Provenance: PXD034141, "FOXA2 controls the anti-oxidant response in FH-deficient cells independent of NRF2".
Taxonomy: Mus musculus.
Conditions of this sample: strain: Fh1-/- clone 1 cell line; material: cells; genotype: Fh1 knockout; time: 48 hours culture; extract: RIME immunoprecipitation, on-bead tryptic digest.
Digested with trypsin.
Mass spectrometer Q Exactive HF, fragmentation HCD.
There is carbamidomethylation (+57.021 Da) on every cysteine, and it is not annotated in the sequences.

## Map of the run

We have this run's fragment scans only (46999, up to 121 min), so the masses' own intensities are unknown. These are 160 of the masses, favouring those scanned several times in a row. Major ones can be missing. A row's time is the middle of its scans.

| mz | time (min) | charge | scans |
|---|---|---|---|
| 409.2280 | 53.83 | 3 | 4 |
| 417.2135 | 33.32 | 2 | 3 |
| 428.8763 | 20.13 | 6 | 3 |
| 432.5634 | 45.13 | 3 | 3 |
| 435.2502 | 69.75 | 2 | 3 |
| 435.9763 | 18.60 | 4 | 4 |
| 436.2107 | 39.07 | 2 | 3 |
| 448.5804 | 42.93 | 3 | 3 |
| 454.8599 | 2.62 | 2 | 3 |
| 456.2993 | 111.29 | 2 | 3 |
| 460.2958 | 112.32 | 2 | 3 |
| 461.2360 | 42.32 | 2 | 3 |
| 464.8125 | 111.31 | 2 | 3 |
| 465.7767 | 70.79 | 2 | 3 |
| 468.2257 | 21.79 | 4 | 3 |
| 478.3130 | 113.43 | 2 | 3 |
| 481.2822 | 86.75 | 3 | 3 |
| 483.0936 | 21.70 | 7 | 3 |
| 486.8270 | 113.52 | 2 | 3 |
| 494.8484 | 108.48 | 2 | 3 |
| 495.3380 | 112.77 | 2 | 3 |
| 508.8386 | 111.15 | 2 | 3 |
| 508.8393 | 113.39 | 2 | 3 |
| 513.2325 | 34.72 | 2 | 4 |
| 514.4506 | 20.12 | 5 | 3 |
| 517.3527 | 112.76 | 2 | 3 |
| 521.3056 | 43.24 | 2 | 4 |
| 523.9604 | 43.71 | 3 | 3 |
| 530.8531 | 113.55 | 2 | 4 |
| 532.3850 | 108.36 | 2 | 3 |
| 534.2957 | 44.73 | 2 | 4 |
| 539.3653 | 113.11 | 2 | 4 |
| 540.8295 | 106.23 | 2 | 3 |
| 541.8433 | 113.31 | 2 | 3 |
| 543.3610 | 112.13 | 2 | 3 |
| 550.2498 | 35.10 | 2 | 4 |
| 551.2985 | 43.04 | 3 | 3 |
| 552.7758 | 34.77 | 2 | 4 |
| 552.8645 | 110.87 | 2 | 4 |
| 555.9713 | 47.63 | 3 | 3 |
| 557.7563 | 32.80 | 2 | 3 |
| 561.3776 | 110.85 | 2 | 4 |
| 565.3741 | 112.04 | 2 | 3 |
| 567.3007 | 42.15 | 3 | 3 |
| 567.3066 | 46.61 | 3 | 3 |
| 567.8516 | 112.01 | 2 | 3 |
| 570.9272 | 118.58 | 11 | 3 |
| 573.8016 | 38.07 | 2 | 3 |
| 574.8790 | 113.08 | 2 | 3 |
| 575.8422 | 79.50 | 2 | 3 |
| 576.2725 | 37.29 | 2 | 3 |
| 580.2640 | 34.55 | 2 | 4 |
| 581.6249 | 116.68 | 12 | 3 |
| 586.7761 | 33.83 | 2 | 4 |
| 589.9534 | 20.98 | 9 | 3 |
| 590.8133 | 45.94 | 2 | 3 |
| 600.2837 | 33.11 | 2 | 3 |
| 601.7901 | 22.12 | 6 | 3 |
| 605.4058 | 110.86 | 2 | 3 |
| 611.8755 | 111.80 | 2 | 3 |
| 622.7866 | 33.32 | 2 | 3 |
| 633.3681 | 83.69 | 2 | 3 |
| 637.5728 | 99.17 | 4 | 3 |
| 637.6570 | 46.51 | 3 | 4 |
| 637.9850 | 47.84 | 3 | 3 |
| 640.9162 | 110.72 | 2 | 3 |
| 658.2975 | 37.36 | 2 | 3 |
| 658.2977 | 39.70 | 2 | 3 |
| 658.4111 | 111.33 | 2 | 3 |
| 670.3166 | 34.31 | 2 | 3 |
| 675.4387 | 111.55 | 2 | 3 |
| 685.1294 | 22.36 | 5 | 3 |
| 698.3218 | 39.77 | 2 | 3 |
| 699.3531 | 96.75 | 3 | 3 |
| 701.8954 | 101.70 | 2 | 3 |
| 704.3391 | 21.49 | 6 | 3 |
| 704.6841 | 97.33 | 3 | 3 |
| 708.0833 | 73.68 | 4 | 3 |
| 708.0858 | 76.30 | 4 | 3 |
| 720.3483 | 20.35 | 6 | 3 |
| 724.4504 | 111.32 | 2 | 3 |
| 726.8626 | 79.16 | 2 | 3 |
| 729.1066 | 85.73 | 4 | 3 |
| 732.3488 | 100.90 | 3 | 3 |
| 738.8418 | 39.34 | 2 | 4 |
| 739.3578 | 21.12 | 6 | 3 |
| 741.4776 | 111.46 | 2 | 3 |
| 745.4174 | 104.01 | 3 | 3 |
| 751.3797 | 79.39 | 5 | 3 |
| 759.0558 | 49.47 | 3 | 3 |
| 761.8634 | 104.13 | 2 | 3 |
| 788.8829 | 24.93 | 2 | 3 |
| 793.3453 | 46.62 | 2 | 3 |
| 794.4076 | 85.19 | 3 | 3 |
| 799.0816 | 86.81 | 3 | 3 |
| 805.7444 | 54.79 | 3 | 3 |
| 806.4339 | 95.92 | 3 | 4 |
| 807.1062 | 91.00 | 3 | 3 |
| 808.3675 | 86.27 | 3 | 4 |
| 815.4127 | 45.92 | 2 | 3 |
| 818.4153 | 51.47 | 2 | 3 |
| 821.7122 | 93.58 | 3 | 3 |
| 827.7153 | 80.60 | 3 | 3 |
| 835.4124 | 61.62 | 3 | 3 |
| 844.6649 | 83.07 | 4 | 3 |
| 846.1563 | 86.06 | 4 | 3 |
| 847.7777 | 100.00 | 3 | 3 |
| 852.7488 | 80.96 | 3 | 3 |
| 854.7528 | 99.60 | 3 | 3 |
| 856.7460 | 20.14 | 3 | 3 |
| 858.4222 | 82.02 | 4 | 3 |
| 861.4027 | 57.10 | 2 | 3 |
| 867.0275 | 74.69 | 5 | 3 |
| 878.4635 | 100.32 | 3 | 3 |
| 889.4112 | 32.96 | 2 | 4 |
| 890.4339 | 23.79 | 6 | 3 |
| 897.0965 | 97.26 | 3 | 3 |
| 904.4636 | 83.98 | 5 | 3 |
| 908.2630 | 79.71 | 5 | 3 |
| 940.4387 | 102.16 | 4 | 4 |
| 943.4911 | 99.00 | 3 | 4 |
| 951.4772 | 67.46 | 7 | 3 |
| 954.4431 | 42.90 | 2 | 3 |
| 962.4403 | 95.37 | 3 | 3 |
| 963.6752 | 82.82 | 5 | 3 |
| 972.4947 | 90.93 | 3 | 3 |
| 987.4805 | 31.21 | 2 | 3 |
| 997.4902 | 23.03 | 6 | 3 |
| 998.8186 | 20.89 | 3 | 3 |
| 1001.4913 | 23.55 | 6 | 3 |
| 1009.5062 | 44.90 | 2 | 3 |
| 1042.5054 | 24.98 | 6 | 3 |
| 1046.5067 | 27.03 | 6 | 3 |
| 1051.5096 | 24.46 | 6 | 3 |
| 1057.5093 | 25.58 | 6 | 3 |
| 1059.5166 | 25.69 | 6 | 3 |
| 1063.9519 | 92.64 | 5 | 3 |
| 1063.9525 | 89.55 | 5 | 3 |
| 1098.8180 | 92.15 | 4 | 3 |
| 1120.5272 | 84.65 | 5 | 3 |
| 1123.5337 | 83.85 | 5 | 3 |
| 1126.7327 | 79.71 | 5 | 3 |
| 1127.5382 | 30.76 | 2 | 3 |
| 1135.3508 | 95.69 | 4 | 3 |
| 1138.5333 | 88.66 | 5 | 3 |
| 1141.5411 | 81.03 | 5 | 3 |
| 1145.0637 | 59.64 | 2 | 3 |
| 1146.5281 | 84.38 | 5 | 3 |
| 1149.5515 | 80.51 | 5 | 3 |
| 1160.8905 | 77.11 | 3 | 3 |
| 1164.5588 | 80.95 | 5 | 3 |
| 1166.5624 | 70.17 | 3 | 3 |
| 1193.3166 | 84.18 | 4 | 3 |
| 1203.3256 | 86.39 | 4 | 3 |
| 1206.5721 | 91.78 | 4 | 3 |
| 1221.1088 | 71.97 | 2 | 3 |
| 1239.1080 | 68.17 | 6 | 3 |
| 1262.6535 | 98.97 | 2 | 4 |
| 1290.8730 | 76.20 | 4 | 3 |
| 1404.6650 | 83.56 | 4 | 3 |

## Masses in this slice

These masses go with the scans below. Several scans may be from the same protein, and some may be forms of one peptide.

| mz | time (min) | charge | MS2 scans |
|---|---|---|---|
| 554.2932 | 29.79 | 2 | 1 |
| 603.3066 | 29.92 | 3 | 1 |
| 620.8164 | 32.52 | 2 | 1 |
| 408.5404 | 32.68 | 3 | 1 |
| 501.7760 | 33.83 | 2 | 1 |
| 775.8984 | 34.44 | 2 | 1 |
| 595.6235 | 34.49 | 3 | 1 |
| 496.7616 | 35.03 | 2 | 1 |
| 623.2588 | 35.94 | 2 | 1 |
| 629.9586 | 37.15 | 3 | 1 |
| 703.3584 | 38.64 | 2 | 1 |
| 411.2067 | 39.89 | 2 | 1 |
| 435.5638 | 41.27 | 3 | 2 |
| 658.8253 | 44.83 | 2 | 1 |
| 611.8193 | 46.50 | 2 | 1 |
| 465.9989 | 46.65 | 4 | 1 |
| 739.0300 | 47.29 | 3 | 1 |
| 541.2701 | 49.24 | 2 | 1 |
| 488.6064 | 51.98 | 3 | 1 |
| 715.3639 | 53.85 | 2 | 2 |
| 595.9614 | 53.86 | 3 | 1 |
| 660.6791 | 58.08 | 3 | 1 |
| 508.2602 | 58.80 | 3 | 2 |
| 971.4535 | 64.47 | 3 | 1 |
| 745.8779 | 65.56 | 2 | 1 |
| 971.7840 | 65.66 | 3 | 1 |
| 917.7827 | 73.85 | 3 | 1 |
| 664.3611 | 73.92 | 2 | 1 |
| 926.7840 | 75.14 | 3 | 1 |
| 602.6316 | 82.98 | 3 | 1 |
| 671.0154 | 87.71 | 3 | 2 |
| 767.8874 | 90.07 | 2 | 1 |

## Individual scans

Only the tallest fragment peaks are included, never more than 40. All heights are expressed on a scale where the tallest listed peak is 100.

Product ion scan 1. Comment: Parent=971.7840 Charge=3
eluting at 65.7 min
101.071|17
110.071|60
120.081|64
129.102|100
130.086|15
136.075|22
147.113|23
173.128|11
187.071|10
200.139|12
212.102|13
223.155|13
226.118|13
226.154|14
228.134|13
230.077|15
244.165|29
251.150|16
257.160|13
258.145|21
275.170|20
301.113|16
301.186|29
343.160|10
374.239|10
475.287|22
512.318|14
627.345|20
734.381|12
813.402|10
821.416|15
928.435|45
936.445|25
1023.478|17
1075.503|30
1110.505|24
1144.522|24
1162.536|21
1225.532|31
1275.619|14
Labelled peaks: 101.071 [imm. Q] | 120.081 [imm. F] | 129.102 [y1-H2O] | 130.086 [y1-NH3] | 147.113 [y1] | 187.071 [int GE] | 200.139 [int LN-CO] | 228.134 [int LN] | 230.077 [int ND] | 257.160 [y2-H2O] | 258.145 [y2-NH3] | 275.170 [y2] | 301.113 [int NDA] | 343.160 [int LND] | 374.239 [y3] | 475.287 [y4] | 512.318 [b4] | 627.345 [b5] | 734.381 [y6] | 813.402 [b7] | 821.416 [y7] | 928.435 [b8] | 936.445 [y8] | 1023.478 [y9] | 1075.503 [b9] | 1110.505 [y10] | 1144.522 [b10-H2O] | 1162.536 [b10] | 1225.532 [y11] | 1275.619 [b11]
Top candidate: RLLEDGEDFSLNDALDSSN[Deamidated]SMQTVQK, near certain
Source protein: Keratin, type I cytoskeletal 18 (Krt18, P05784) (or a close relative)

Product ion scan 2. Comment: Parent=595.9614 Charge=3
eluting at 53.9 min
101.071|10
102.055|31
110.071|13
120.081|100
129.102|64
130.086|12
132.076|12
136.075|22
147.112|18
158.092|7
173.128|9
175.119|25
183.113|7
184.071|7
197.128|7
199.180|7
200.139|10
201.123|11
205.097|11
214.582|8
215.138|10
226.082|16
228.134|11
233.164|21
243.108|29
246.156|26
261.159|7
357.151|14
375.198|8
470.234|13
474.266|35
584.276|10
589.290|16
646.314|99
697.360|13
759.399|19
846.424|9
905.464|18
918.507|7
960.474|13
Labelled peaks: 101.071 [imm. Q] | 102.055 [imm. E] | 158.092 [y1-NH3] | 173.128 [int SL-CO] | 175.119 [y1] | 183.113 [int SL-H2O] | 200.139 [int NI-CO] | 201.123 [int SL] | 226.082 [b2-NH3] | 228.134 [int NI] | 243.108 [b2] | 246.156 [y2] | 357.151 [b3] | 375.198 [y3] | 470.234 [b4] | 474.266 [y4] | 584.276 [b5] | 589.290 [y5] | 646.314 [y6] | 697.360 [b6] | 759.399 [y7] | 846.424 [y8] | 960.474 [y9]
Top candidate: NQNINLENSLGDVEAR, near certain
Source protein: Keratin, type I cytoskeletal 18 (Krt18, P05784) (or a close relative)

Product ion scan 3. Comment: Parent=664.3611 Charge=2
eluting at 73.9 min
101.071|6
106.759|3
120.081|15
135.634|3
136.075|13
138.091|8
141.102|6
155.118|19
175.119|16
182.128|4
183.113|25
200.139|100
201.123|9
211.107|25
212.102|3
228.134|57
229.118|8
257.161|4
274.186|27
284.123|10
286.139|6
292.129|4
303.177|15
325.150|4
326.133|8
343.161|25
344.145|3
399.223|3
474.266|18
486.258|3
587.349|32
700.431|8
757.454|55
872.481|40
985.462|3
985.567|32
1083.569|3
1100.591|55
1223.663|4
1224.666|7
Labelled peaks: 175.119 [y1] | 200.139 [a2] | 201.123 [int LD-CO] | 211.107 [b2-NH3] | 228.134 [b2] | 229.118 [int LD] | 257.161 [y2-NH3] | 274.186 [y2] | 286.139 [int LDG] | 325.150 [b3-H2O] | 326.133 [b3-NH3] | 343.161 [b3] | 344.145 [int DLD] | 399.223 [int LDGI] | 474.266 [y4] | 587.349 [y5] | 700.431 [y6] | 757.454 [y7] | 872.481 [y8] | 985.567 [y9] | 1083.569 [y10-NH3] | 1100.591 [y10]
Top candidate: NLDLDGIIAEVR, near certain
Source protein: Keratin, type II cytoskeletal 4 (Krt4, P07744) (or a close relative), a common contaminant

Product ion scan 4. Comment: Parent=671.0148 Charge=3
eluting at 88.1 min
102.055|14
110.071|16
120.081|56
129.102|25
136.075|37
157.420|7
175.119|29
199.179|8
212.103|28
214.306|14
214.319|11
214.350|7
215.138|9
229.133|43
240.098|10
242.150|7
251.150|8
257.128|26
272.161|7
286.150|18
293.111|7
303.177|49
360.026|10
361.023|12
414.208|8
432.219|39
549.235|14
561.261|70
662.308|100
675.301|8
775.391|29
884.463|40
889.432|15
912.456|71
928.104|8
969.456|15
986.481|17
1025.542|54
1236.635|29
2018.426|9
Labelled peaks: 102.055 [imm. E] | 120.081 [imm. F] | 175.119 [y1] | 286.150 [y2-H2O] | 549.235 [b5] | 662.308 [b6] | 775.391 [b7] | 889.432 [b8] | 1236.635 [y10]
Top candidate: TSCSLILNTVQSFQKER, long shot
Source protein: von Willebrand factor A domain-containing protein 3A (Vwa3a, Q3UVV9), if the peptide is right

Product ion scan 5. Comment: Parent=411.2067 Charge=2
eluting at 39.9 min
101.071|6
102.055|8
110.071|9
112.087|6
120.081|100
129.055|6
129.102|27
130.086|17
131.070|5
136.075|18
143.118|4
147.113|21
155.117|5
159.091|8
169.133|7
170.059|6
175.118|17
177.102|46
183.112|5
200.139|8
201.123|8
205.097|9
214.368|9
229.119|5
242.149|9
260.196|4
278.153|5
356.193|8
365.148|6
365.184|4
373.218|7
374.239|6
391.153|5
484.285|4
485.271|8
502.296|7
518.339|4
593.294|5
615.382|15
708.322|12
Labelled peaks: 129.102 [y1-H2O] | 130.086 [y1-NH3] | 147.113 [y1] | 201.123 [a2] | 229.119 [b2] | 278.153 [y2] | 365.184 [y3] | 593.294 [y5] | 708.322 [y6]
Top candidate: IDLDSMK, near certain
Source protein: Keratin, type I cytoskeletal 18 (Krt18, P05784) (or a close relative)

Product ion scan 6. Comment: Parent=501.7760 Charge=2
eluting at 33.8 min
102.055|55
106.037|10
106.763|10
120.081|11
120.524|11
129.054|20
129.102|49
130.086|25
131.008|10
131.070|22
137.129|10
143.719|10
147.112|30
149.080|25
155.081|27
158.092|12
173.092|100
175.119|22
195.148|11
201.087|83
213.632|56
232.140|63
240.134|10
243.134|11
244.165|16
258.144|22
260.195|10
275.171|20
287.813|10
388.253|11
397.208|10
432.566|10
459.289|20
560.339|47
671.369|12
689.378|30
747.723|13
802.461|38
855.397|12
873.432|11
Labelled peaks: 102.055 [imm. E] | 129.102 [y1-H2O] | 130.086 [y1-NH3] | 147.112 [y1] | 173.092 [a2] | 201.087 [b2] | 243.134 [int EL] | 258.144 [y2-NH3] | 275.171 [y2] | 388.253 [y3] | 459.289 [y4] | 560.339 [y5] | 671.369 [y6-H2O] | 689.378 [y6] | 802.461 [y7]
Top candidate: AELETALQK, near certain
Source protein: Keratin, type II cytoskeletal 4 (Krt4, P07744) (or a close relative), a common contaminant

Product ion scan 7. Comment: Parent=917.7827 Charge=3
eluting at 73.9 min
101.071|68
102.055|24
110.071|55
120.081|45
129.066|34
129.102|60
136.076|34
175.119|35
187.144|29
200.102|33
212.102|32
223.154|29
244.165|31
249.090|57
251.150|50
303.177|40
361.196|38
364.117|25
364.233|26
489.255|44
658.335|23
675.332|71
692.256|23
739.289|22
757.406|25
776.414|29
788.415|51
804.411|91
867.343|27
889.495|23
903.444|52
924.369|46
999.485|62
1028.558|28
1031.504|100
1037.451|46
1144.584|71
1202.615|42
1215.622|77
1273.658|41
Labelled peaks: 101.071 [imm. Q] | 102.055 [imm. E] | 110.071 [imm. H] | 129.102 [y1-H2O] | 244.165 [y2] | 658.335 [y6] | 739.289 [b6] | 757.406 [y7] | 867.343 [b7] | 924.369 [b8] | 1028.558 [y10] | 1037.451 [b9] | 1202.615 [y12] | 1273.658 [y13]
Top candidate: N[Deamidated]HEEEVQGLEAQIASSGLTVEVDAPK, very likely
Source protein: Keratin, type I cytoskeletal 18 (Krt18, P05784) (or a close relative)

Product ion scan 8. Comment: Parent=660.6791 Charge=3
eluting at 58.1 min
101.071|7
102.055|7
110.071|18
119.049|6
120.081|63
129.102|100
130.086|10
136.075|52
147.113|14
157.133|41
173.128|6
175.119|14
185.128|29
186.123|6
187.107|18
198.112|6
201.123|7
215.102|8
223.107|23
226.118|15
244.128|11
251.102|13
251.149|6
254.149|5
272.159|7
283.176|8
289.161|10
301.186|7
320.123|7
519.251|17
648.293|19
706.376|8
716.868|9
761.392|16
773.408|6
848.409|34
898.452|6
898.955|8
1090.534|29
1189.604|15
Labelled peaks: 102.055 [imm. E] | 136.075 [imm. Y] | 157.133 [a2] | 173.128 [int SL-CO] | 175.119 [y1] | 185.128 [b2] | 201.123 [int SL] | 223.107 [int SY-CO] | 244.128 [int DK] | 251.102 [int SY] | 254.149 [b3-H2O] | 272.159 [b3] | 289.161 [y2] | 519.251 [y4] | 648.293 [y5] | 716.868 [y11 2+] | 773.408 [y12 2+] | 848.409 [y7] | 898.452 [y14 2+] | 898.955 [y14 2+ 13C] | 1090.534 [y8] | 1189.604 [y9]
Top candidate: LASYLDKVK[Glutaryl]SLETENR, very likely
Source protein: Keratin, type I cytoskeletal 18 (Krt18, P05784) (or a close relative)

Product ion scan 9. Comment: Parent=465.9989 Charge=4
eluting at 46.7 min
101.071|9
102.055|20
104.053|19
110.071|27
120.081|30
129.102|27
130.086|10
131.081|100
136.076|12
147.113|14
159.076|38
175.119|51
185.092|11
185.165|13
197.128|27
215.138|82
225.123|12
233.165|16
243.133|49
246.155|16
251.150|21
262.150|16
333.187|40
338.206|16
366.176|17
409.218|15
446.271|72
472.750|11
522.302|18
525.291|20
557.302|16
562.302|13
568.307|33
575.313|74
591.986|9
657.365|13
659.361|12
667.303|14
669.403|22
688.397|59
Labelled peaks: 102.055 [imm. E] | 131.081 [a2] | 159.076 [b2] | 175.119 [y1] | 525.291 [y13 3+] | 557.302 [b5] | 568.307 [y14 3+] | 591.986 [y15 3+] | 657.365 [y5-NH3]
Top candidate: SAEIRDAETTLTELRR, very likely
Source protein: Keratin, type I cytoskeletal 18 (Krt18, P05784) (or a close relative)

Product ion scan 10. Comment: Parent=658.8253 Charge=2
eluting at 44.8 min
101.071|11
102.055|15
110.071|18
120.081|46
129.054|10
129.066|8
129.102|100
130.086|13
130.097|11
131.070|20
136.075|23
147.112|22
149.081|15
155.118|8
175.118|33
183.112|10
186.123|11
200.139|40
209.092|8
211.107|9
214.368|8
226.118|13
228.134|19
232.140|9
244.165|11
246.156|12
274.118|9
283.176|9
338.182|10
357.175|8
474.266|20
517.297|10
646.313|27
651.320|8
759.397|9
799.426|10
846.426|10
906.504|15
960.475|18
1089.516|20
Against scan 2, the neutral mass is about 469.23 Da lighter. The peaks in common include scan 2's y1, y2, y4, y6, y7, y8 and y9. Shifted by that mass: that scan's b6 to 228.134 (b2 here).
Labelled peaks: 102.055 [imm. E] | 175.118 [y1] | 200.139 [a2] | 211.107 [b2-NH3] | 228.134 [b2] | 246.156 [y2] | 357.175 [b3] | 474.266 [y4] | 646.313 [y6] | 759.397 [y7] | 846.426 [y8] | 960.475 [y9] | 1089.516 [y10]
Top candidate: NLENSLGDVEAR, near certain
Source protein: Keratin, type I cytoskeletal 18 (Krt18, P05784) (or a close relative)

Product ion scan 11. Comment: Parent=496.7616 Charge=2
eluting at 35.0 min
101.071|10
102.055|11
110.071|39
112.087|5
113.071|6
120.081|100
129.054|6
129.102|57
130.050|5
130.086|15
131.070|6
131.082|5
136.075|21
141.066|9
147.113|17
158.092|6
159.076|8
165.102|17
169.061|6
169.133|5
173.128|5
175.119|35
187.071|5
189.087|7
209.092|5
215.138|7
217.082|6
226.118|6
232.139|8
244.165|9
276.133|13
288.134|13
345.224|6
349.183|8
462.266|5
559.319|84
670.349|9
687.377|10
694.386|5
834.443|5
Labelled peaks: 101.071 [imm. Q] | 112.087 [imm. R-NH3] | 120.081 [imm. F] | 131.082 [a2] | 141.066 [b2-H2O] | 158.092 [y1-NH3] | 159.076 [b2] | 175.119 [y1] | 226.118 [int QP] | 276.133 [int FQ] | 288.134 [b3-H2O] | 349.183 [y3] | 462.266 [y4] | 559.319 [y5] | 670.349 [y6-NH3] | 687.377 [y6] | 834.443 [y7]
Top candidate: GTFQPLSSR, near certain
Source protein: WD repeat-containing protein 46 (Wdr46, Q9Z0H1)

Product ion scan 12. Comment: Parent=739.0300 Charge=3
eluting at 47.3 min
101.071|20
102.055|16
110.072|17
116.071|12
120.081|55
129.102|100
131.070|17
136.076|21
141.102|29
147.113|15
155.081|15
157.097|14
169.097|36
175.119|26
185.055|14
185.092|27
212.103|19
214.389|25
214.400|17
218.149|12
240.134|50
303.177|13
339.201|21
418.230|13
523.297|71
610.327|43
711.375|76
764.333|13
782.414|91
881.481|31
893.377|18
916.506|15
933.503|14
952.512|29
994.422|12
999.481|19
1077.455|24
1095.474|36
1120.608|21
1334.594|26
Labelled peaks: 102.055 [imm. E] | 136.076 [imm. Y] | 141.102 [int PA-CO] | 155.081 [int PG] | 157.097 [int SP-CO] | 169.097 [int PA] | 175.119 [y1] | 185.092 [int SP] | 240.134 [int PAA] | 339.201 [int PAAV] | 523.297 [y5] | 610.327 [y6] | 711.375 [y7] | 764.333 [b5] | 782.414 [y8] | 881.481 [y9] | 893.377 [b6] | 952.512 [y10] | 994.422 [b7] | 1077.455 [b8-H2O] | 1095.474 [b8] | 1120.608 [y12] | 1334.594 [b11]
Top candidate: RYWEEETTPAAVATSPGPPR, near certain
Source protein: WD repeat-containing protein 46 (Wdr46, Q9Z0H1)

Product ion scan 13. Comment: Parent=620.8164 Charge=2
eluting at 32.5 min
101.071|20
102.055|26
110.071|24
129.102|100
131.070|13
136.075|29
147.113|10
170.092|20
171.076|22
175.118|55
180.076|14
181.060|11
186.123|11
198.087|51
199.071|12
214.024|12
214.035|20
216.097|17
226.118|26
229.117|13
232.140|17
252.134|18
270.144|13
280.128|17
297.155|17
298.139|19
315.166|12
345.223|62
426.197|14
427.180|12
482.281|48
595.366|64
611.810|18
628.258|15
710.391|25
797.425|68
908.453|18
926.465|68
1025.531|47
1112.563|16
Labelled peaks: 101.071 [a1] | 102.055 [imm. E] | 110.071 [imm. H] | 175.118 [y1] | 198.087 [b2-H2O] | 199.071 [b2-NH3] | 216.097 [b2] | 229.117 [int VE] | 297.155 [b3-H2O] | 298.139 [b3-NH3] | 315.166 [b3] | 345.223 [y3] | 426.197 [b4-H2O] | 427.180 [b4-NH3] | 482.281 [y4] | 595.366 [y5] | 611.810 [p-H2O 2+] | 628.258 [b6-H2O] | 710.391 [y6] | 797.425 [y7] | 908.453 [y8-H2O] | 926.465 [y8] | 1025.531 [y9] | 1112.563 [y10]
Top candidate: QSVESDIHGLR, near certain
Source protein: Keratin, type I cytoskeletal 18 (Krt18, P05784) (or a close relative)

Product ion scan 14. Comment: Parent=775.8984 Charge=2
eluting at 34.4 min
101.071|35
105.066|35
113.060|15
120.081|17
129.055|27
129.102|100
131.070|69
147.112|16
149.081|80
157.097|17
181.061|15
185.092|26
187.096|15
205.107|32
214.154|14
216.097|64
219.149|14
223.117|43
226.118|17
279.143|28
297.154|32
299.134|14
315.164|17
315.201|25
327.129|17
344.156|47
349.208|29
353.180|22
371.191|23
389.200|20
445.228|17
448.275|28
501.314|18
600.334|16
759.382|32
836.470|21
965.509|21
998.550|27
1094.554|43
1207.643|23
Labelled peaks: 101.071 [imm. Q] | 129.102 [y1-H2O] | 147.112 [y1] | 216.097 [b2] | 327.129 [b3-NH3] | 344.156 [b3] | 349.208 [y3] | 353.180 [int QIE-H2O] | 371.191 [int QIE] | 389.200 [int STTV] | 448.275 [y4] | 836.470 [y8] | 965.509 [y9] | 1094.554 [y10] | 1207.643 [y11]
Top candidate: SQQIEESTTVVTTK, near certain
Source protein: Keratin, type I cytoskeletal 18 (Krt18, P05784) (or a close relative)

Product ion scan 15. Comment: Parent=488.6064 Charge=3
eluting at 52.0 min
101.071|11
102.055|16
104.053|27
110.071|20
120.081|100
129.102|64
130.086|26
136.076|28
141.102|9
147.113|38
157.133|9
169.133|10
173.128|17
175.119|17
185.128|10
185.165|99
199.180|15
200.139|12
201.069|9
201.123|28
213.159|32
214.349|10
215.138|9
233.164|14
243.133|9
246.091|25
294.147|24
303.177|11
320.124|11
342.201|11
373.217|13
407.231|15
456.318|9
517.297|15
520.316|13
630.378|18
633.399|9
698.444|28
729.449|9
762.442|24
Labelled peaks: 101.071 [imm. Q] | 102.055 [imm. E] | 104.053 [imm. M] | 110.071 [imm. H] | 129.102 [y1-H2O] | 130.086 [y1-NH3] | 147.113 [y1] | 246.091 [b2] | 517.297 [y4] | 630.378 [y5]
Top candidate: NMPLQHLLEQIK, very likely
Likely also present: IVEILLM[Oxidation]K [z=2] - 213.159 [b2] | 294.147 [y2] | 342.201 [b3] | 407.231 [y3] | 520.316 [y4] | 633.399 [y5] | 762.442 [y6]

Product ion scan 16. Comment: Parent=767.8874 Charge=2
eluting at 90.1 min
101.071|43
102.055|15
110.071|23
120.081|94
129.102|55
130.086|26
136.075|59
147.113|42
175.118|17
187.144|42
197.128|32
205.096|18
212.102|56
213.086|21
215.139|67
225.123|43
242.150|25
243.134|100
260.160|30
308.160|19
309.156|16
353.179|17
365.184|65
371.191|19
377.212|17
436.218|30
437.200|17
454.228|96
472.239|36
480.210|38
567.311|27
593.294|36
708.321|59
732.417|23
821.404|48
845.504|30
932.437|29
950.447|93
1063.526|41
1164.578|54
Relative to scan 5, this peptide measures about 713.36 Da heavier. Shared peaks include scan 5's y1, y3, y5 and y6.
Labelled peaks: 101.071 [imm. Q] | 102.055 [a1] | 129.102 [y1-H2O] | 130.086 [y1-NH3] | 147.113 [y1] | 215.139 [a2] | 225.123 [b2-H2O] | 242.150 [int LQ] | 243.134 [b2] | 353.179 [b3-H2O] | 365.184 [y3] | 371.191 [b3] | 454.228 [b4-H2O] | 472.239 [b4] | 480.210 [y4] | 567.311 [b5-H2O] | 593.294 [y5] | 708.321 [y6] | 821.404 [y7] | 932.437 [y8-H2O] | 950.447 [y8] | 1063.526 [y9] | 1164.578 [y10]
Top candidate: [Formyl]-TLQTLEIDLDSMK, very likely
Source protein: Keratin, type I cytoskeletal 18 (Krt18, P05784) (or a close relative)

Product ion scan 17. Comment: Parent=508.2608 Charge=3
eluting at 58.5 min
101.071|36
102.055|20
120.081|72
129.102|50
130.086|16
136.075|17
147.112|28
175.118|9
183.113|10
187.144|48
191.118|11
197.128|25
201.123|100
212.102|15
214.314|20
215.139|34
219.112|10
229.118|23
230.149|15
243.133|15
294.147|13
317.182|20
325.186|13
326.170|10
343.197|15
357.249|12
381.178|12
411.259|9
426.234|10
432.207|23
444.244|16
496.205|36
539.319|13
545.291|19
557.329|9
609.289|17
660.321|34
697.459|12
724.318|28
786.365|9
Labelled peaks: 101.071 [imm. Q] | 102.055 [imm. E] | 129.102 [y1-H2O] | 130.086 [y1-NH3] | 147.112 [y1] | 187.144 [a2] | 197.128 [b2-H2O] | 215.139 [b2] | 230.149 [y2-CH4SO] | 294.147 [y2] | 317.182 [y3-CH4SO] | 325.186 [b3-H2O] | 326.170 [b3-NH3] | 343.197 [b3] | 381.178 [y3] | 426.234 [b4-H2O] | 432.207 [y4-CH4SO] | 444.244 [b4] | 496.205 [y4] | 539.319 [b5-H2O] | 545.291 [y5-CH4SO] | 557.329 [b5] | 609.289 [y5] | 660.321 [y6-CH4SO] | 724.318 [y6]
Top candidate: TLQTLEIDLDSM[Oxidation]K, near certain
Source protein: Keratin, type I cytoskeletal 18 (Krt18, P05784) (or a close relative)

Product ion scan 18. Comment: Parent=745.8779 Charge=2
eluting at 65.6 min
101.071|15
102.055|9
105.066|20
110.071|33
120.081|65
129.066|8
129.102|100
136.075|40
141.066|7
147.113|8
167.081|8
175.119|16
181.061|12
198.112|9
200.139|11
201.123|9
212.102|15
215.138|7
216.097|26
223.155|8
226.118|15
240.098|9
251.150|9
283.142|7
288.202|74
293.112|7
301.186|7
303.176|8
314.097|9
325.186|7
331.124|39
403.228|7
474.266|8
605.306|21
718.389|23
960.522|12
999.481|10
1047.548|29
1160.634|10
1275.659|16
Labelled peaks: 101.071 [imm. Q] | 175.119 [y1] | 216.097 [b2] | 288.202 [y2] | 314.097 [b3-NH3] | 331.124 [b3] | 403.228 [y3] | 474.266 [y4] | 605.306 [y5] | 718.389 [y6] | 960.522 [y7] | 999.481 [b8-H2O] | 1047.548 [y8] | 1160.634 [y9] | 1275.659 [y10]
Top candidate: SQDLSK[Glutaryl]IMADIR, very likely
Source protein: Keratin, type I cytoskeletal 18 (Krt18, P05784) (or a close relative)

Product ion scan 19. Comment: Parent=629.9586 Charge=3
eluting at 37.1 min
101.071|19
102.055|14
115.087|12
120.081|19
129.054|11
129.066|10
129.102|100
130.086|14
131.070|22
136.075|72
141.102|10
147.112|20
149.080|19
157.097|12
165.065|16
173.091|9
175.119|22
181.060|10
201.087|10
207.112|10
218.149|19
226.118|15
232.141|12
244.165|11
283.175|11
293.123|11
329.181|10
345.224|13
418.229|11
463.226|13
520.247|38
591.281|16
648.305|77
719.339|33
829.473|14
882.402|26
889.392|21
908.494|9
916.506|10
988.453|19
Labelled peaks: 101.071 [int AG-CO] | 120.081 [b2-NH3 2+] | 129.066 [int AG] | 136.075 [imm. Y] | 175.119 [y1] | 329.181 [int AASV] | 463.226 [y5] | 520.247 [y6] | 591.281 [y7] | 648.305 [y8] | 719.339 [y9] | 882.402 [y10] | 889.392 [b9-H2O] | 908.494 [b10-H3PO4] | 988.453 [b10-H2O]
Top candidate: VRPASS[Phospho]AASVYAGAGGSGSR, long shot; or VRPAS[Phospho]SAASVYAGAGGSGSR, long shot; or VRPASSAAS[Phospho]VYAGAGGSGSR, long shot
Too few site-determining ions to place the modification firmly.
Source protein: Keratin, type I cytoskeletal 18 (Krt18, P05784) (or a close relative), if the peptide is right

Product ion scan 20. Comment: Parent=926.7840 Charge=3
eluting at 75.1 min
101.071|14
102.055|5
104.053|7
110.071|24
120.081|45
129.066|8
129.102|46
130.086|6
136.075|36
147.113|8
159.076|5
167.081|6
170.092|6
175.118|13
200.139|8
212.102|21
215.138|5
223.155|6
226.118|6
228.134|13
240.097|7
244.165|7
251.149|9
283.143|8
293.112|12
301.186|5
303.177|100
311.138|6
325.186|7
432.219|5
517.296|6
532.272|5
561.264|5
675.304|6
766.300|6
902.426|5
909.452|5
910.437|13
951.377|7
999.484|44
Labelled peaks: no assignments
Top candidate: unidentified

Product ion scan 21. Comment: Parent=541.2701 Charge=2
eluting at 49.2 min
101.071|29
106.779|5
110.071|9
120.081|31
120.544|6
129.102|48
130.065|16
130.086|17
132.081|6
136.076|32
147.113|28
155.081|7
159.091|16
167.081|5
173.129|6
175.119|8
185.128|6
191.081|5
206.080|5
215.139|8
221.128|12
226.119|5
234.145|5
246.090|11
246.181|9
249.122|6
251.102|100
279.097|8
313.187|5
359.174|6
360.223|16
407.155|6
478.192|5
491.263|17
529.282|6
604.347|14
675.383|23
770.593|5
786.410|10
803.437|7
Labelled peaks: 101.071 [imm. Q] | 129.102 [y1-H2O] | 130.086 [y1-NH3] | 136.076 [imm. Y] | 147.113 [y1] | 185.128 [int AL] | 246.090 [int MN] | 246.181 [y2] | 251.102 [a2] | 279.097 [b2] | 313.187 [int QAL] | 359.174 [int LMN] | 360.223 [y3] | 407.155 [b3] | 478.192 [b4] | 491.263 [y4] | 604.347 [y5] | 675.383 [y6] | 786.410 [y7-NH3] | 803.437 [y7]
Top candidate: DYQALMNVK, near certain
Source protein: Keratin, type II cytoskeletal 4 (Krt4, P07744) (or a close relative), a common contaminant

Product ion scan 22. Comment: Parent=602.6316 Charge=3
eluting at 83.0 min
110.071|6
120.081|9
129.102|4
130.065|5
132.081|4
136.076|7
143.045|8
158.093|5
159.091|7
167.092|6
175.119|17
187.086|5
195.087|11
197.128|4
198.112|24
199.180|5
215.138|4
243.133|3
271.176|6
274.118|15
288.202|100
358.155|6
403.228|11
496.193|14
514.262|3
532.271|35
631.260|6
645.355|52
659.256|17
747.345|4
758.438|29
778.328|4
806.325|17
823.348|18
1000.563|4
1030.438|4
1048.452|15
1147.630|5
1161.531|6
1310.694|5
Labelled peaks: 110.071 [imm. H] | 120.081 [imm. F] | 136.076 [imm. Y] | 158.093 [y1-NH3] | 159.091 [imm. W] | 167.092 [int GH-CO] | 175.119 [y1] | 195.087 [int GH] | 215.138 [int IE-CO] | 243.133 [int IE] | 271.176 [y2-NH3] | 274.118 [a2] | 288.202 [y2] | 403.228 [y3] | 496.193 [b4] | 514.262 [y4-H2O] | 532.271 [y4] | 631.260 [a5] | 645.355 [y5] | 659.256 [b5] | 758.438 [y6] | 778.328 [a6] | 806.325 [b6] | 1000.563 [y7] | 1030.438 [b7-H2O] | 1048.452 [b7] | 1147.630 [y8] | 1161.531 [b8] | 1310.694 [y9]
Top candidate: DWGHYFK[Glutaryl]IIEDLR, very likely
Source protein: Keratin, type I cytoskeletal 18 (Krt18, P05784) (or a close relative)

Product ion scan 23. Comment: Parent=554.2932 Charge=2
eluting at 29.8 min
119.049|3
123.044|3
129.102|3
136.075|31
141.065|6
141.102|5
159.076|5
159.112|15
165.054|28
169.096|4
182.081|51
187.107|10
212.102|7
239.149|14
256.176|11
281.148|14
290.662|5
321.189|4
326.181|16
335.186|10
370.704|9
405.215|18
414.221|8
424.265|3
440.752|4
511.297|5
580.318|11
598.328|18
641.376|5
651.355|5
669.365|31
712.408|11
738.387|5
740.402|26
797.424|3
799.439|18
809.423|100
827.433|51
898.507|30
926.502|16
Labelled peaks: 136.075 [imm. Y] | 141.065 [int AS-H2O] | 141.102 [int PA-CO] | 159.076 [int AS] | 159.112 [int SV-CO] | 169.096 [int PA] | 182.081 [y1] | 187.107 [int SV] | 239.149 [b2-NH3] | 256.176 [b2] | 281.148 [y2] | 290.662 [b6-H2O 2+] | 326.181 [b7-H2O 2+] | 335.186 [b7 2+] | 370.704 [b8 2+] | 405.215 [b9-H2O 2+] | 414.221 [b9 2+] | 424.265 [b4] | 511.297 [b5] | 580.318 [b6-H2O] | 598.328 [b6] | 651.355 [b7-H2O] | 669.365 [b7] | 712.408 [a8] | 740.402 [b8] | 799.439 [a9] | 809.423 [b9-H2O] | 827.433 [b9] | 898.507 [a10] | 926.502 [b10]
Top candidate: VRPASSAASVY, near certain
Source protein: Keratin, type I cytoskeletal 18 (Krt18, P05784) (or a close relative)

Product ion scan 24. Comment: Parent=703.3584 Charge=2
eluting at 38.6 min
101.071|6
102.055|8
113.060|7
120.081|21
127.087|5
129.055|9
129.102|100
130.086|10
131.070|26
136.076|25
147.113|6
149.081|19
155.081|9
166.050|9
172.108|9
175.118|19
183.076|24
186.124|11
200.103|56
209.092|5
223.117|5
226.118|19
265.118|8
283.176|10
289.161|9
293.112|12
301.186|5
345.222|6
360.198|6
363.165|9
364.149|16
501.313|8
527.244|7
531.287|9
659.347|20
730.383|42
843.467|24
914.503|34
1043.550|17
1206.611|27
Labelled peaks: 101.071 [imm. Q] | 102.055 [imm. E] | 136.076 [imm. Y] | 172.108 [a2] | 175.118 [y1] | 183.076 [b2-NH3] | 200.103 [b2] | 265.118 [int YE-CO] | 289.161 [y2] | 293.112 [int YE] | 363.165 [b3] | 364.149 [int YEA] | 531.287 [y3] | 659.347 [y4] | 730.383 [y5] | 843.467 [y6] | 914.503 [y7] | 1043.550 [y8] | 1206.611 [y9]
Top candidate: AQYEALAQK[Glutaryl]NR, very likely
Source protein: Keratin, type I cytoskeletal 18 (Krt18, P05784) (or a close relative)

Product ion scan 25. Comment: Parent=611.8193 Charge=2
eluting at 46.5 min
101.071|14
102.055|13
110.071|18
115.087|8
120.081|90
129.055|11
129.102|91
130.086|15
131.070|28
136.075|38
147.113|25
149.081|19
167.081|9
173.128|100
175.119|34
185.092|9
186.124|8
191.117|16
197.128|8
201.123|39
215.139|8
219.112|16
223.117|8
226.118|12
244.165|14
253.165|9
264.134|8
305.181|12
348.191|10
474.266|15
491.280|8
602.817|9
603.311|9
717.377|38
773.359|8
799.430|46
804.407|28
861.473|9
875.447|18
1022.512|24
Labelled peaks: 102.055 [imm. E] | 120.081 [imm. F] | 129.102 [y1-H2O] | 130.086 [y1-NH3] | 147.113 [y1] | 167.081 [int SP-H2O] | 173.128 [a2] | 185.092 [int SP] | 186.124 [y2-H2O] | 191.117 [int FA-CO] | 201.123 [b2] | 219.112 [int FA] | 305.181 [y3] | 348.191 [b3] | 491.280 [y5] | 602.817 [p-H2O 2+] | 603.311 [b6] | 717.377 [y7] | 804.407 [y8] | 875.447 [y9] | 1022.512 [y10]
Top candidate: SIFASPESVTGK, near certain
Source protein: Survival of motor neuron-related-splicing factor 30 (Smndc1, Q8BGT7)

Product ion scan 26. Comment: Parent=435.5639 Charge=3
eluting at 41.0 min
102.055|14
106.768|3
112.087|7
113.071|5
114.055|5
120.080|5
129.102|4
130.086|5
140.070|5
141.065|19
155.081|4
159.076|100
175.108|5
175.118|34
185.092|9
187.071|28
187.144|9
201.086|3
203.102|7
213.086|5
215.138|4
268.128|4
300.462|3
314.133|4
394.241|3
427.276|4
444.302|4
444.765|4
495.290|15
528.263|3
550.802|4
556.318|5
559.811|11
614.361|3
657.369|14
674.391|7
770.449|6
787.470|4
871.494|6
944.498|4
Labelled peaks: 102.055 [imm. E] | 112.087 [imm. R-NH3] | 159.076 [a2] | 175.108 [int TT-CO] | 175.118 [y1] | 185.092 [int TT-H2O] | 187.071 [b2] | 187.144 [int TL-CO] | 201.086 [int AE] | 203.102 [int TT] | 215.138 [int TL] | 394.241 [y6 2+] | 427.276 [y3-NH3] | 444.302 [y3] | 444.765 [y7 2+] | 495.290 [y8 2+] | 550.802 [y9-H2O 2+] | 556.318 [y4-NH3] | 559.811 [y9 2+] | 657.369 [y5-NH3] | 674.391 [y5] | 770.449 [y6-NH3] | 787.470 [y6] | 871.494 [y7-NH3]
Top candidate: DAETTLTELRR, near certain
Source protein: Keratin, type I cytoskeletal 18 (Krt18, P05784) (or a close relative)

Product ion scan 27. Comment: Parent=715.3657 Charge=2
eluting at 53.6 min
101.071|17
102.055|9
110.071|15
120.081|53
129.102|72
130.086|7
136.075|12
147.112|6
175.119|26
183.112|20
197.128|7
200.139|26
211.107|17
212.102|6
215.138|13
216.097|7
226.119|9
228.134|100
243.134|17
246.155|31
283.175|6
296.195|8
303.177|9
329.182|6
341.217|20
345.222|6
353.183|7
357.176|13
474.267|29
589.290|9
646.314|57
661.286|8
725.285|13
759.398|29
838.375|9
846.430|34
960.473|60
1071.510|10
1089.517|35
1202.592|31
Relative to scan 10, this peptide measures about 113.08 Da heavier. The peaks in common include scan 10's y1, y2, y4, y6, y7, y8, y9 and y10. Moved by the same mass: scan 10's b2 to 341.217 (b3 here).
Labelled peaks: 102.055 [imm. E] | 175.119 [y1] | 200.139 [a2] | 211.107 [b2-NH3] | 215.138 [int LE-CO] | 228.134 [b2] | 243.134 [int LE] | 246.155 [y2] | 341.217 [b3] | 357.176 [int NLE] | 474.267 [y4] | 589.290 [y5] | 646.314 [y6] | 759.398 [y7] | 846.430 [y8] | 960.473 [y9] | 1071.510 [y10-H2O] | 1089.517 [y10] | 1202.592 [y11]
Top candidate: INLENSLGDVEAR, near certain
Source protein: Keratin, type I cytoskeletal 18 (Krt18, P05784) (or a close relative)

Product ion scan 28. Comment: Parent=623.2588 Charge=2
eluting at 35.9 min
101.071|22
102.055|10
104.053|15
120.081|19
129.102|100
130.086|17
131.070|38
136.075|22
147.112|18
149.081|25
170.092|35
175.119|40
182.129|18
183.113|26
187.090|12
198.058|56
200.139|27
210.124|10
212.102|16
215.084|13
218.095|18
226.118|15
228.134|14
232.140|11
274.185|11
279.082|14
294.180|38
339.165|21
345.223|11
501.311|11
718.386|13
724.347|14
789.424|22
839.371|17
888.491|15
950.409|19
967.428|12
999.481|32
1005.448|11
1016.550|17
Labelled peaks: 101.071 [imm. Q] | 102.055 [imm. E] | 104.053 [imm. M] | 120.081 [imm. F] | 129.102 [y1-H2O] | 130.086 [y1-NH3] | 147.112 [y1] | 215.084 [b2-CH4SO] | 279.082 [b2] | 294.180 [y2] | 724.347 [y6] | 839.371 [y7] | 950.409 [y8-NH3] | 967.428 [y8]
Top candidate: M[Oxidation]MQDSVEDFK, toss-up; or MM[Oxidation]QDSVEDFK, toss-up
Too few site-determining ions to place the modification firmly.
Source protein: Keratin, type II cytoskeletal 4 (Krt4, P07744) (or a close relative), a common contaminant

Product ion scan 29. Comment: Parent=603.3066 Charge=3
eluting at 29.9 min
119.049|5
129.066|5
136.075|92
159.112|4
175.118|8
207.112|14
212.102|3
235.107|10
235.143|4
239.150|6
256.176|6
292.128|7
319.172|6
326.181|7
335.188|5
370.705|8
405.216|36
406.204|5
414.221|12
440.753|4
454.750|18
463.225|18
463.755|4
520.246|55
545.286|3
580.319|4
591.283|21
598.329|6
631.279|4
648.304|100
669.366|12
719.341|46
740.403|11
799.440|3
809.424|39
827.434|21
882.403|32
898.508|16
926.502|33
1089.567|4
Relative to scan 23, this peptide measures about 700.33 Da heavier. The peaks in common include scan 23's b6, b7, b7 2+, b8, b8 2+, b9, b9 2+ and b10. Shifted by that mass: scan 23's y1 to 882.403 (y10 here).
Labelled peaks: 129.066 [int AG] | 136.075 [imm. Y] | 175.118 [y1] | 207.112 [int YA-CO] | 235.107 [int YA] | 239.150 [b2-NH3] | 256.176 [b2] | 292.128 [int YAG] | 319.172 [y3] | 326.181 [b7-H2O 2+] | 335.188 [b7 2+] | 370.705 [b8 2+] | 405.216 [b9-H2O 2+] | 406.204 [y4] | 414.221 [b9 2+] | 454.750 [b10-H2O 2+] | 463.225 [y5] | 463.755 [b10 2+] | 520.246 [y6] | 545.286 [b11 2+] | 580.319 [b6-H2O] | 591.283 [y7] | 598.329 [b6] | 631.279 [y8-NH3] | 648.304 [y8] | 669.366 [b7] | 719.341 [y9] | 740.403 [b8] | 799.440 [a9] | 809.424 [b9-H2O] | 827.434 [b9] | 882.403 [y10] | 898.508 [a10] | 926.502 [b10] | 1089.567 [b11]
Top candidate: VRPASSAASVYAGAGGSGSR, near certain
Source protein: Keratin, type I cytoskeletal 18 (Krt18, P05784) (or a close relative)

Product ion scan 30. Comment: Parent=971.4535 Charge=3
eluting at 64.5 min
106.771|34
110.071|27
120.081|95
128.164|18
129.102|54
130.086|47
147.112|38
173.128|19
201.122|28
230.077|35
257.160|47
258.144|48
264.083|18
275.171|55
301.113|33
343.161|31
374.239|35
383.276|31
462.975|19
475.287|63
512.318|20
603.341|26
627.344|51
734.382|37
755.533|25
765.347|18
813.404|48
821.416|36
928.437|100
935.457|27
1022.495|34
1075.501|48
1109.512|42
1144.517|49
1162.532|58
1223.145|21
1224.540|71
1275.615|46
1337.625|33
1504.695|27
Compared with scan 1, this peptide measures about 0.99 Da lighter. Recurring here: that scan's b10, b11, y1, y2, y3, y4, y6 and y7. Shifted by that mass: scan 1's y8 to 935.457, y9 to 1022.495, y10 to 1109.512, y11 to 1224.540.
Labelled peaks: 120.081 [imm. F] | 129.102 [y1-H2O] | 130.086 [y1-NH3] | 147.112 [y1] | 173.128 [int SL-CO] | 201.122 [int SL] | 230.077 [int ND] | 257.160 [y2-H2O] | 258.144 [y2-NH3] | 275.171 [y2] | 301.113 [int NDA] | 343.161 [int LND] | 374.239 [y3] | 383.276 [b3] | 475.287 [y4] | 512.318 [b4] | 603.341 [y5] | 627.344 [b5] | 734.382 [y6] | 813.404 [b7] | 821.416 [y7] | 928.437 [b8] | 935.457 [y8] | 1022.495 [y9] | 1075.501 [b9] | 1109.512 [y10] | 1144.517 [b10-H2O] | 1162.532 [b10] | 1224.540 [y11] | 1275.615 [b11] | 1337.625 [y12] | 1504.695 [b13]
Top candidate: RLLEDGEDFSLNDALDSSNSMQTVQK, near certain
Source protein: Keratin, type I cytoskeletal 18 (Krt18, P05784) (or a close relative)

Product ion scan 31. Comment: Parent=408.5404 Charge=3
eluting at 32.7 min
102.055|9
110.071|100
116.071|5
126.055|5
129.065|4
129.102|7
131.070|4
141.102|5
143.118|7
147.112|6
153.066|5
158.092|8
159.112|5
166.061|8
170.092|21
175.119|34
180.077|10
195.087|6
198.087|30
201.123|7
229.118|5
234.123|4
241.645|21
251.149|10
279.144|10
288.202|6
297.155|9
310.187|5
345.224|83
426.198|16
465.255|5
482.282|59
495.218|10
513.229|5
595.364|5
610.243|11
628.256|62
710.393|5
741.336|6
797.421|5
Relative to scan 13, the neutral mass is about 17.02 Da lighter. The peaks in common include that scan's y1, y3, y4, y5, y6 and y7.
Labelled peaks: 102.055 [imm. E] | 110.071 [imm. H] | 158.092 [y1-NH3] | 175.119 [y1] | 195.087 [int HG] | 201.123 [int VE-CO] | 229.118 [int VE] | 241.645 [y4 2+] | 251.149 [int IH] | 288.202 [y2] | 345.224 [y3] | 465.255 [y4-NH3] | 482.282 [y4] | 595.364 [y5] | 710.393 [y6] | 797.421 [y7]
Top candidate: [Gln->pyro-Glu]-QSVESDIHGLR, near certain
Source protein: Keratin, type I cytoskeletal 18 (Krt18, P05784) (or a close relative)

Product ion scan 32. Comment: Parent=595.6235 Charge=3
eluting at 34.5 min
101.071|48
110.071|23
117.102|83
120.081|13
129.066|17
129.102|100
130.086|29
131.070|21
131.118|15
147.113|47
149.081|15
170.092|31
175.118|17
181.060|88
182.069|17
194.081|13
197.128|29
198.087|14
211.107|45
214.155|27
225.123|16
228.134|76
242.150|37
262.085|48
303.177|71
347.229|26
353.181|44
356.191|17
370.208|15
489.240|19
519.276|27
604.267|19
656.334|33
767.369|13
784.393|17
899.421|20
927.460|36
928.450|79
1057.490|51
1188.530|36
Labelled peaks: 101.071 [imm. Q] | 110.071 [imm. H] | 129.102 [y1-H2O] | 130.086 [y1-NH3] | 147.113 [y1] | 211.107 [b2-NH3] | 228.134 [b2] | 347.229 [y3] | 356.191 [b3] | 370.208 [int QQL] | 519.276 [y5] | 656.334 [y6] | 767.369 [y7-NH3] | 784.393 [y7] | 899.421 [y8] | 1057.490 [y10] | 1188.530 [y11]
Top candidate: VQQLQMSADQHGDSLK, near certain
Source protein: Keratin, type II cytoskeletal 4 (Krt4, P07744) (or a close relative), a common contaminant

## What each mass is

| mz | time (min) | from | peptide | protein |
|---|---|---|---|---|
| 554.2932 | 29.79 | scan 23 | VRPASSAASVY | Krt18 (or a close relative) |
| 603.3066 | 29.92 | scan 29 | VRPASSAASVYAGAGGSGSR | Krt18 (or a close relative) |
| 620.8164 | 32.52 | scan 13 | QSVESDIHGLR | Krt18 (or a close relative) |
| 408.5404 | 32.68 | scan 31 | [Gln->pyro-Glu]-QSVESDIHGLR | Krt18 (or a close relative) |
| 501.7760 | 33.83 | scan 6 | AELETALQK | Krt4 (or a close relative), a contaminant |
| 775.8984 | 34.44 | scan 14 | SQQIEESTTVVTTK | Krt18 (or a close relative) |
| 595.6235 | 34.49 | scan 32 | VQQLQMSADQHGDSLK | Krt4 (or a close relative), a contaminant |
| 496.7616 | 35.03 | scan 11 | GTFQPLSSR | Wdr46 |
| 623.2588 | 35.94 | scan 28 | M[Oxidation]MQDSVEDFK (site uncertain) | Krt4 (or a close relative), a contaminant |
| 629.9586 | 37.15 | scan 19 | VRPASS[Phospho]AASVYAGAGGSGSR (only a guess) | Krt18 (or a close relative), if the peptide is right |
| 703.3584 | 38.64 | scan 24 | AQYEALAQK[Glutaryl]NR | Krt18 (or a close relative) |
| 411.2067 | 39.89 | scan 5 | IDLDSMK | Krt18 (or a close relative) |
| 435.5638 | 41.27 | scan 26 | DAETTLTELRR | Krt18 (or a close relative) |
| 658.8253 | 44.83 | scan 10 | NLENSLGDVEAR | Krt18 (or a close relative) |
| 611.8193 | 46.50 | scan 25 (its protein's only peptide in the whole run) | SIFASPESVTGK | Smndc1 (rests on one peptide) |
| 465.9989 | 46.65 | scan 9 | SAEIRDAETTLTELRR | Krt18 (or a close relative) |
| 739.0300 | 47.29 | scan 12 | RYWEEETTPAAVATSPGPPR | Wdr46 |
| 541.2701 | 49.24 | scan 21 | DYQALMNVK | Krt4 (or a close relative), a contaminant |
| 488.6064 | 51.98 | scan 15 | NMPLQHLLEQIK | - |
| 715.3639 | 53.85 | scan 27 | INLENSLGDVEAR | Krt18 (or a close relative) |
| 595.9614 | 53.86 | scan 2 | NQNINLENSLGDVEAR | Krt18 (or a close relative) |
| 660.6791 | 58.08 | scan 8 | LASYLDKVK[Glutaryl]SLETENR | Krt18 (or a close relative) |
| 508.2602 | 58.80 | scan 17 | TLQTLEIDLDSM[Oxidation]K | Krt18 (or a close relative) |
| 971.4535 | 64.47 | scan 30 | RLLEDGEDFSLNDALDSSNSMQTVQK | Krt18 (or a close relative) |
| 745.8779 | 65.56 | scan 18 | SQDLSK[Glutaryl]IMADIR | Krt18 (or a close relative) |
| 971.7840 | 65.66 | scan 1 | RLLEDGEDFSLNDALDSSN[Deamidated]SMQTVQK | Krt18 (or a close relative) |
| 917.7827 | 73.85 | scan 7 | N[Deamidated]HEEEVQGLEAQIASSGLTVEVDAPK | Krt18 (or a close relative) |
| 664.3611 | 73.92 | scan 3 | NLDLDGIIAEVR | Krt4 (or a close relative), a contaminant |
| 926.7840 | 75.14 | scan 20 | unknown | - |
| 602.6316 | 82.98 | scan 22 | DWGHYFK[Glutaryl]IIEDLR | Krt18 (or a close relative) |
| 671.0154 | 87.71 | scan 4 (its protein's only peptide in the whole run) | TSCSLILNTVQSFQKER (only a guess) | Vwa3a, if the peptide is right (rests on one peptide) |
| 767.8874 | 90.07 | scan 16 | [Formyl]-TLQTLEIDLDSMK | Krt18 (or a close relative) |

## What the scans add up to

- Scans 1, 2, 5, 7, 8, 9, 10, 13, 14, 16, 17, 18, 22, 23, 24, 26, 27, 29, 30 and 31: 17 peptides of Keratin, type I cytoskeletal 18 (Krt18, P05784). These scans cover residues 27-46, 83-98, 118-130, 169-179, 209-257, 265-323 and 375-400 of its 423 residues. Scan 19 may belong here too.
- Scans 3, 6, 21, 28 and 32: 5 peptides of Keratin, type II cytoskeletal 4 (Krt4, P07744), a common contaminant. These scans cover residues 224-233, 310-321, 343-358, 411-419 and 430-438 of its 525 residues.
- Scans 11 and 12: 2 peptides of WD repeat-containing protein 46 (Wdr46, Q9Z0H1). These scans cover residues 27-46 and 389-397 of its 622 residues.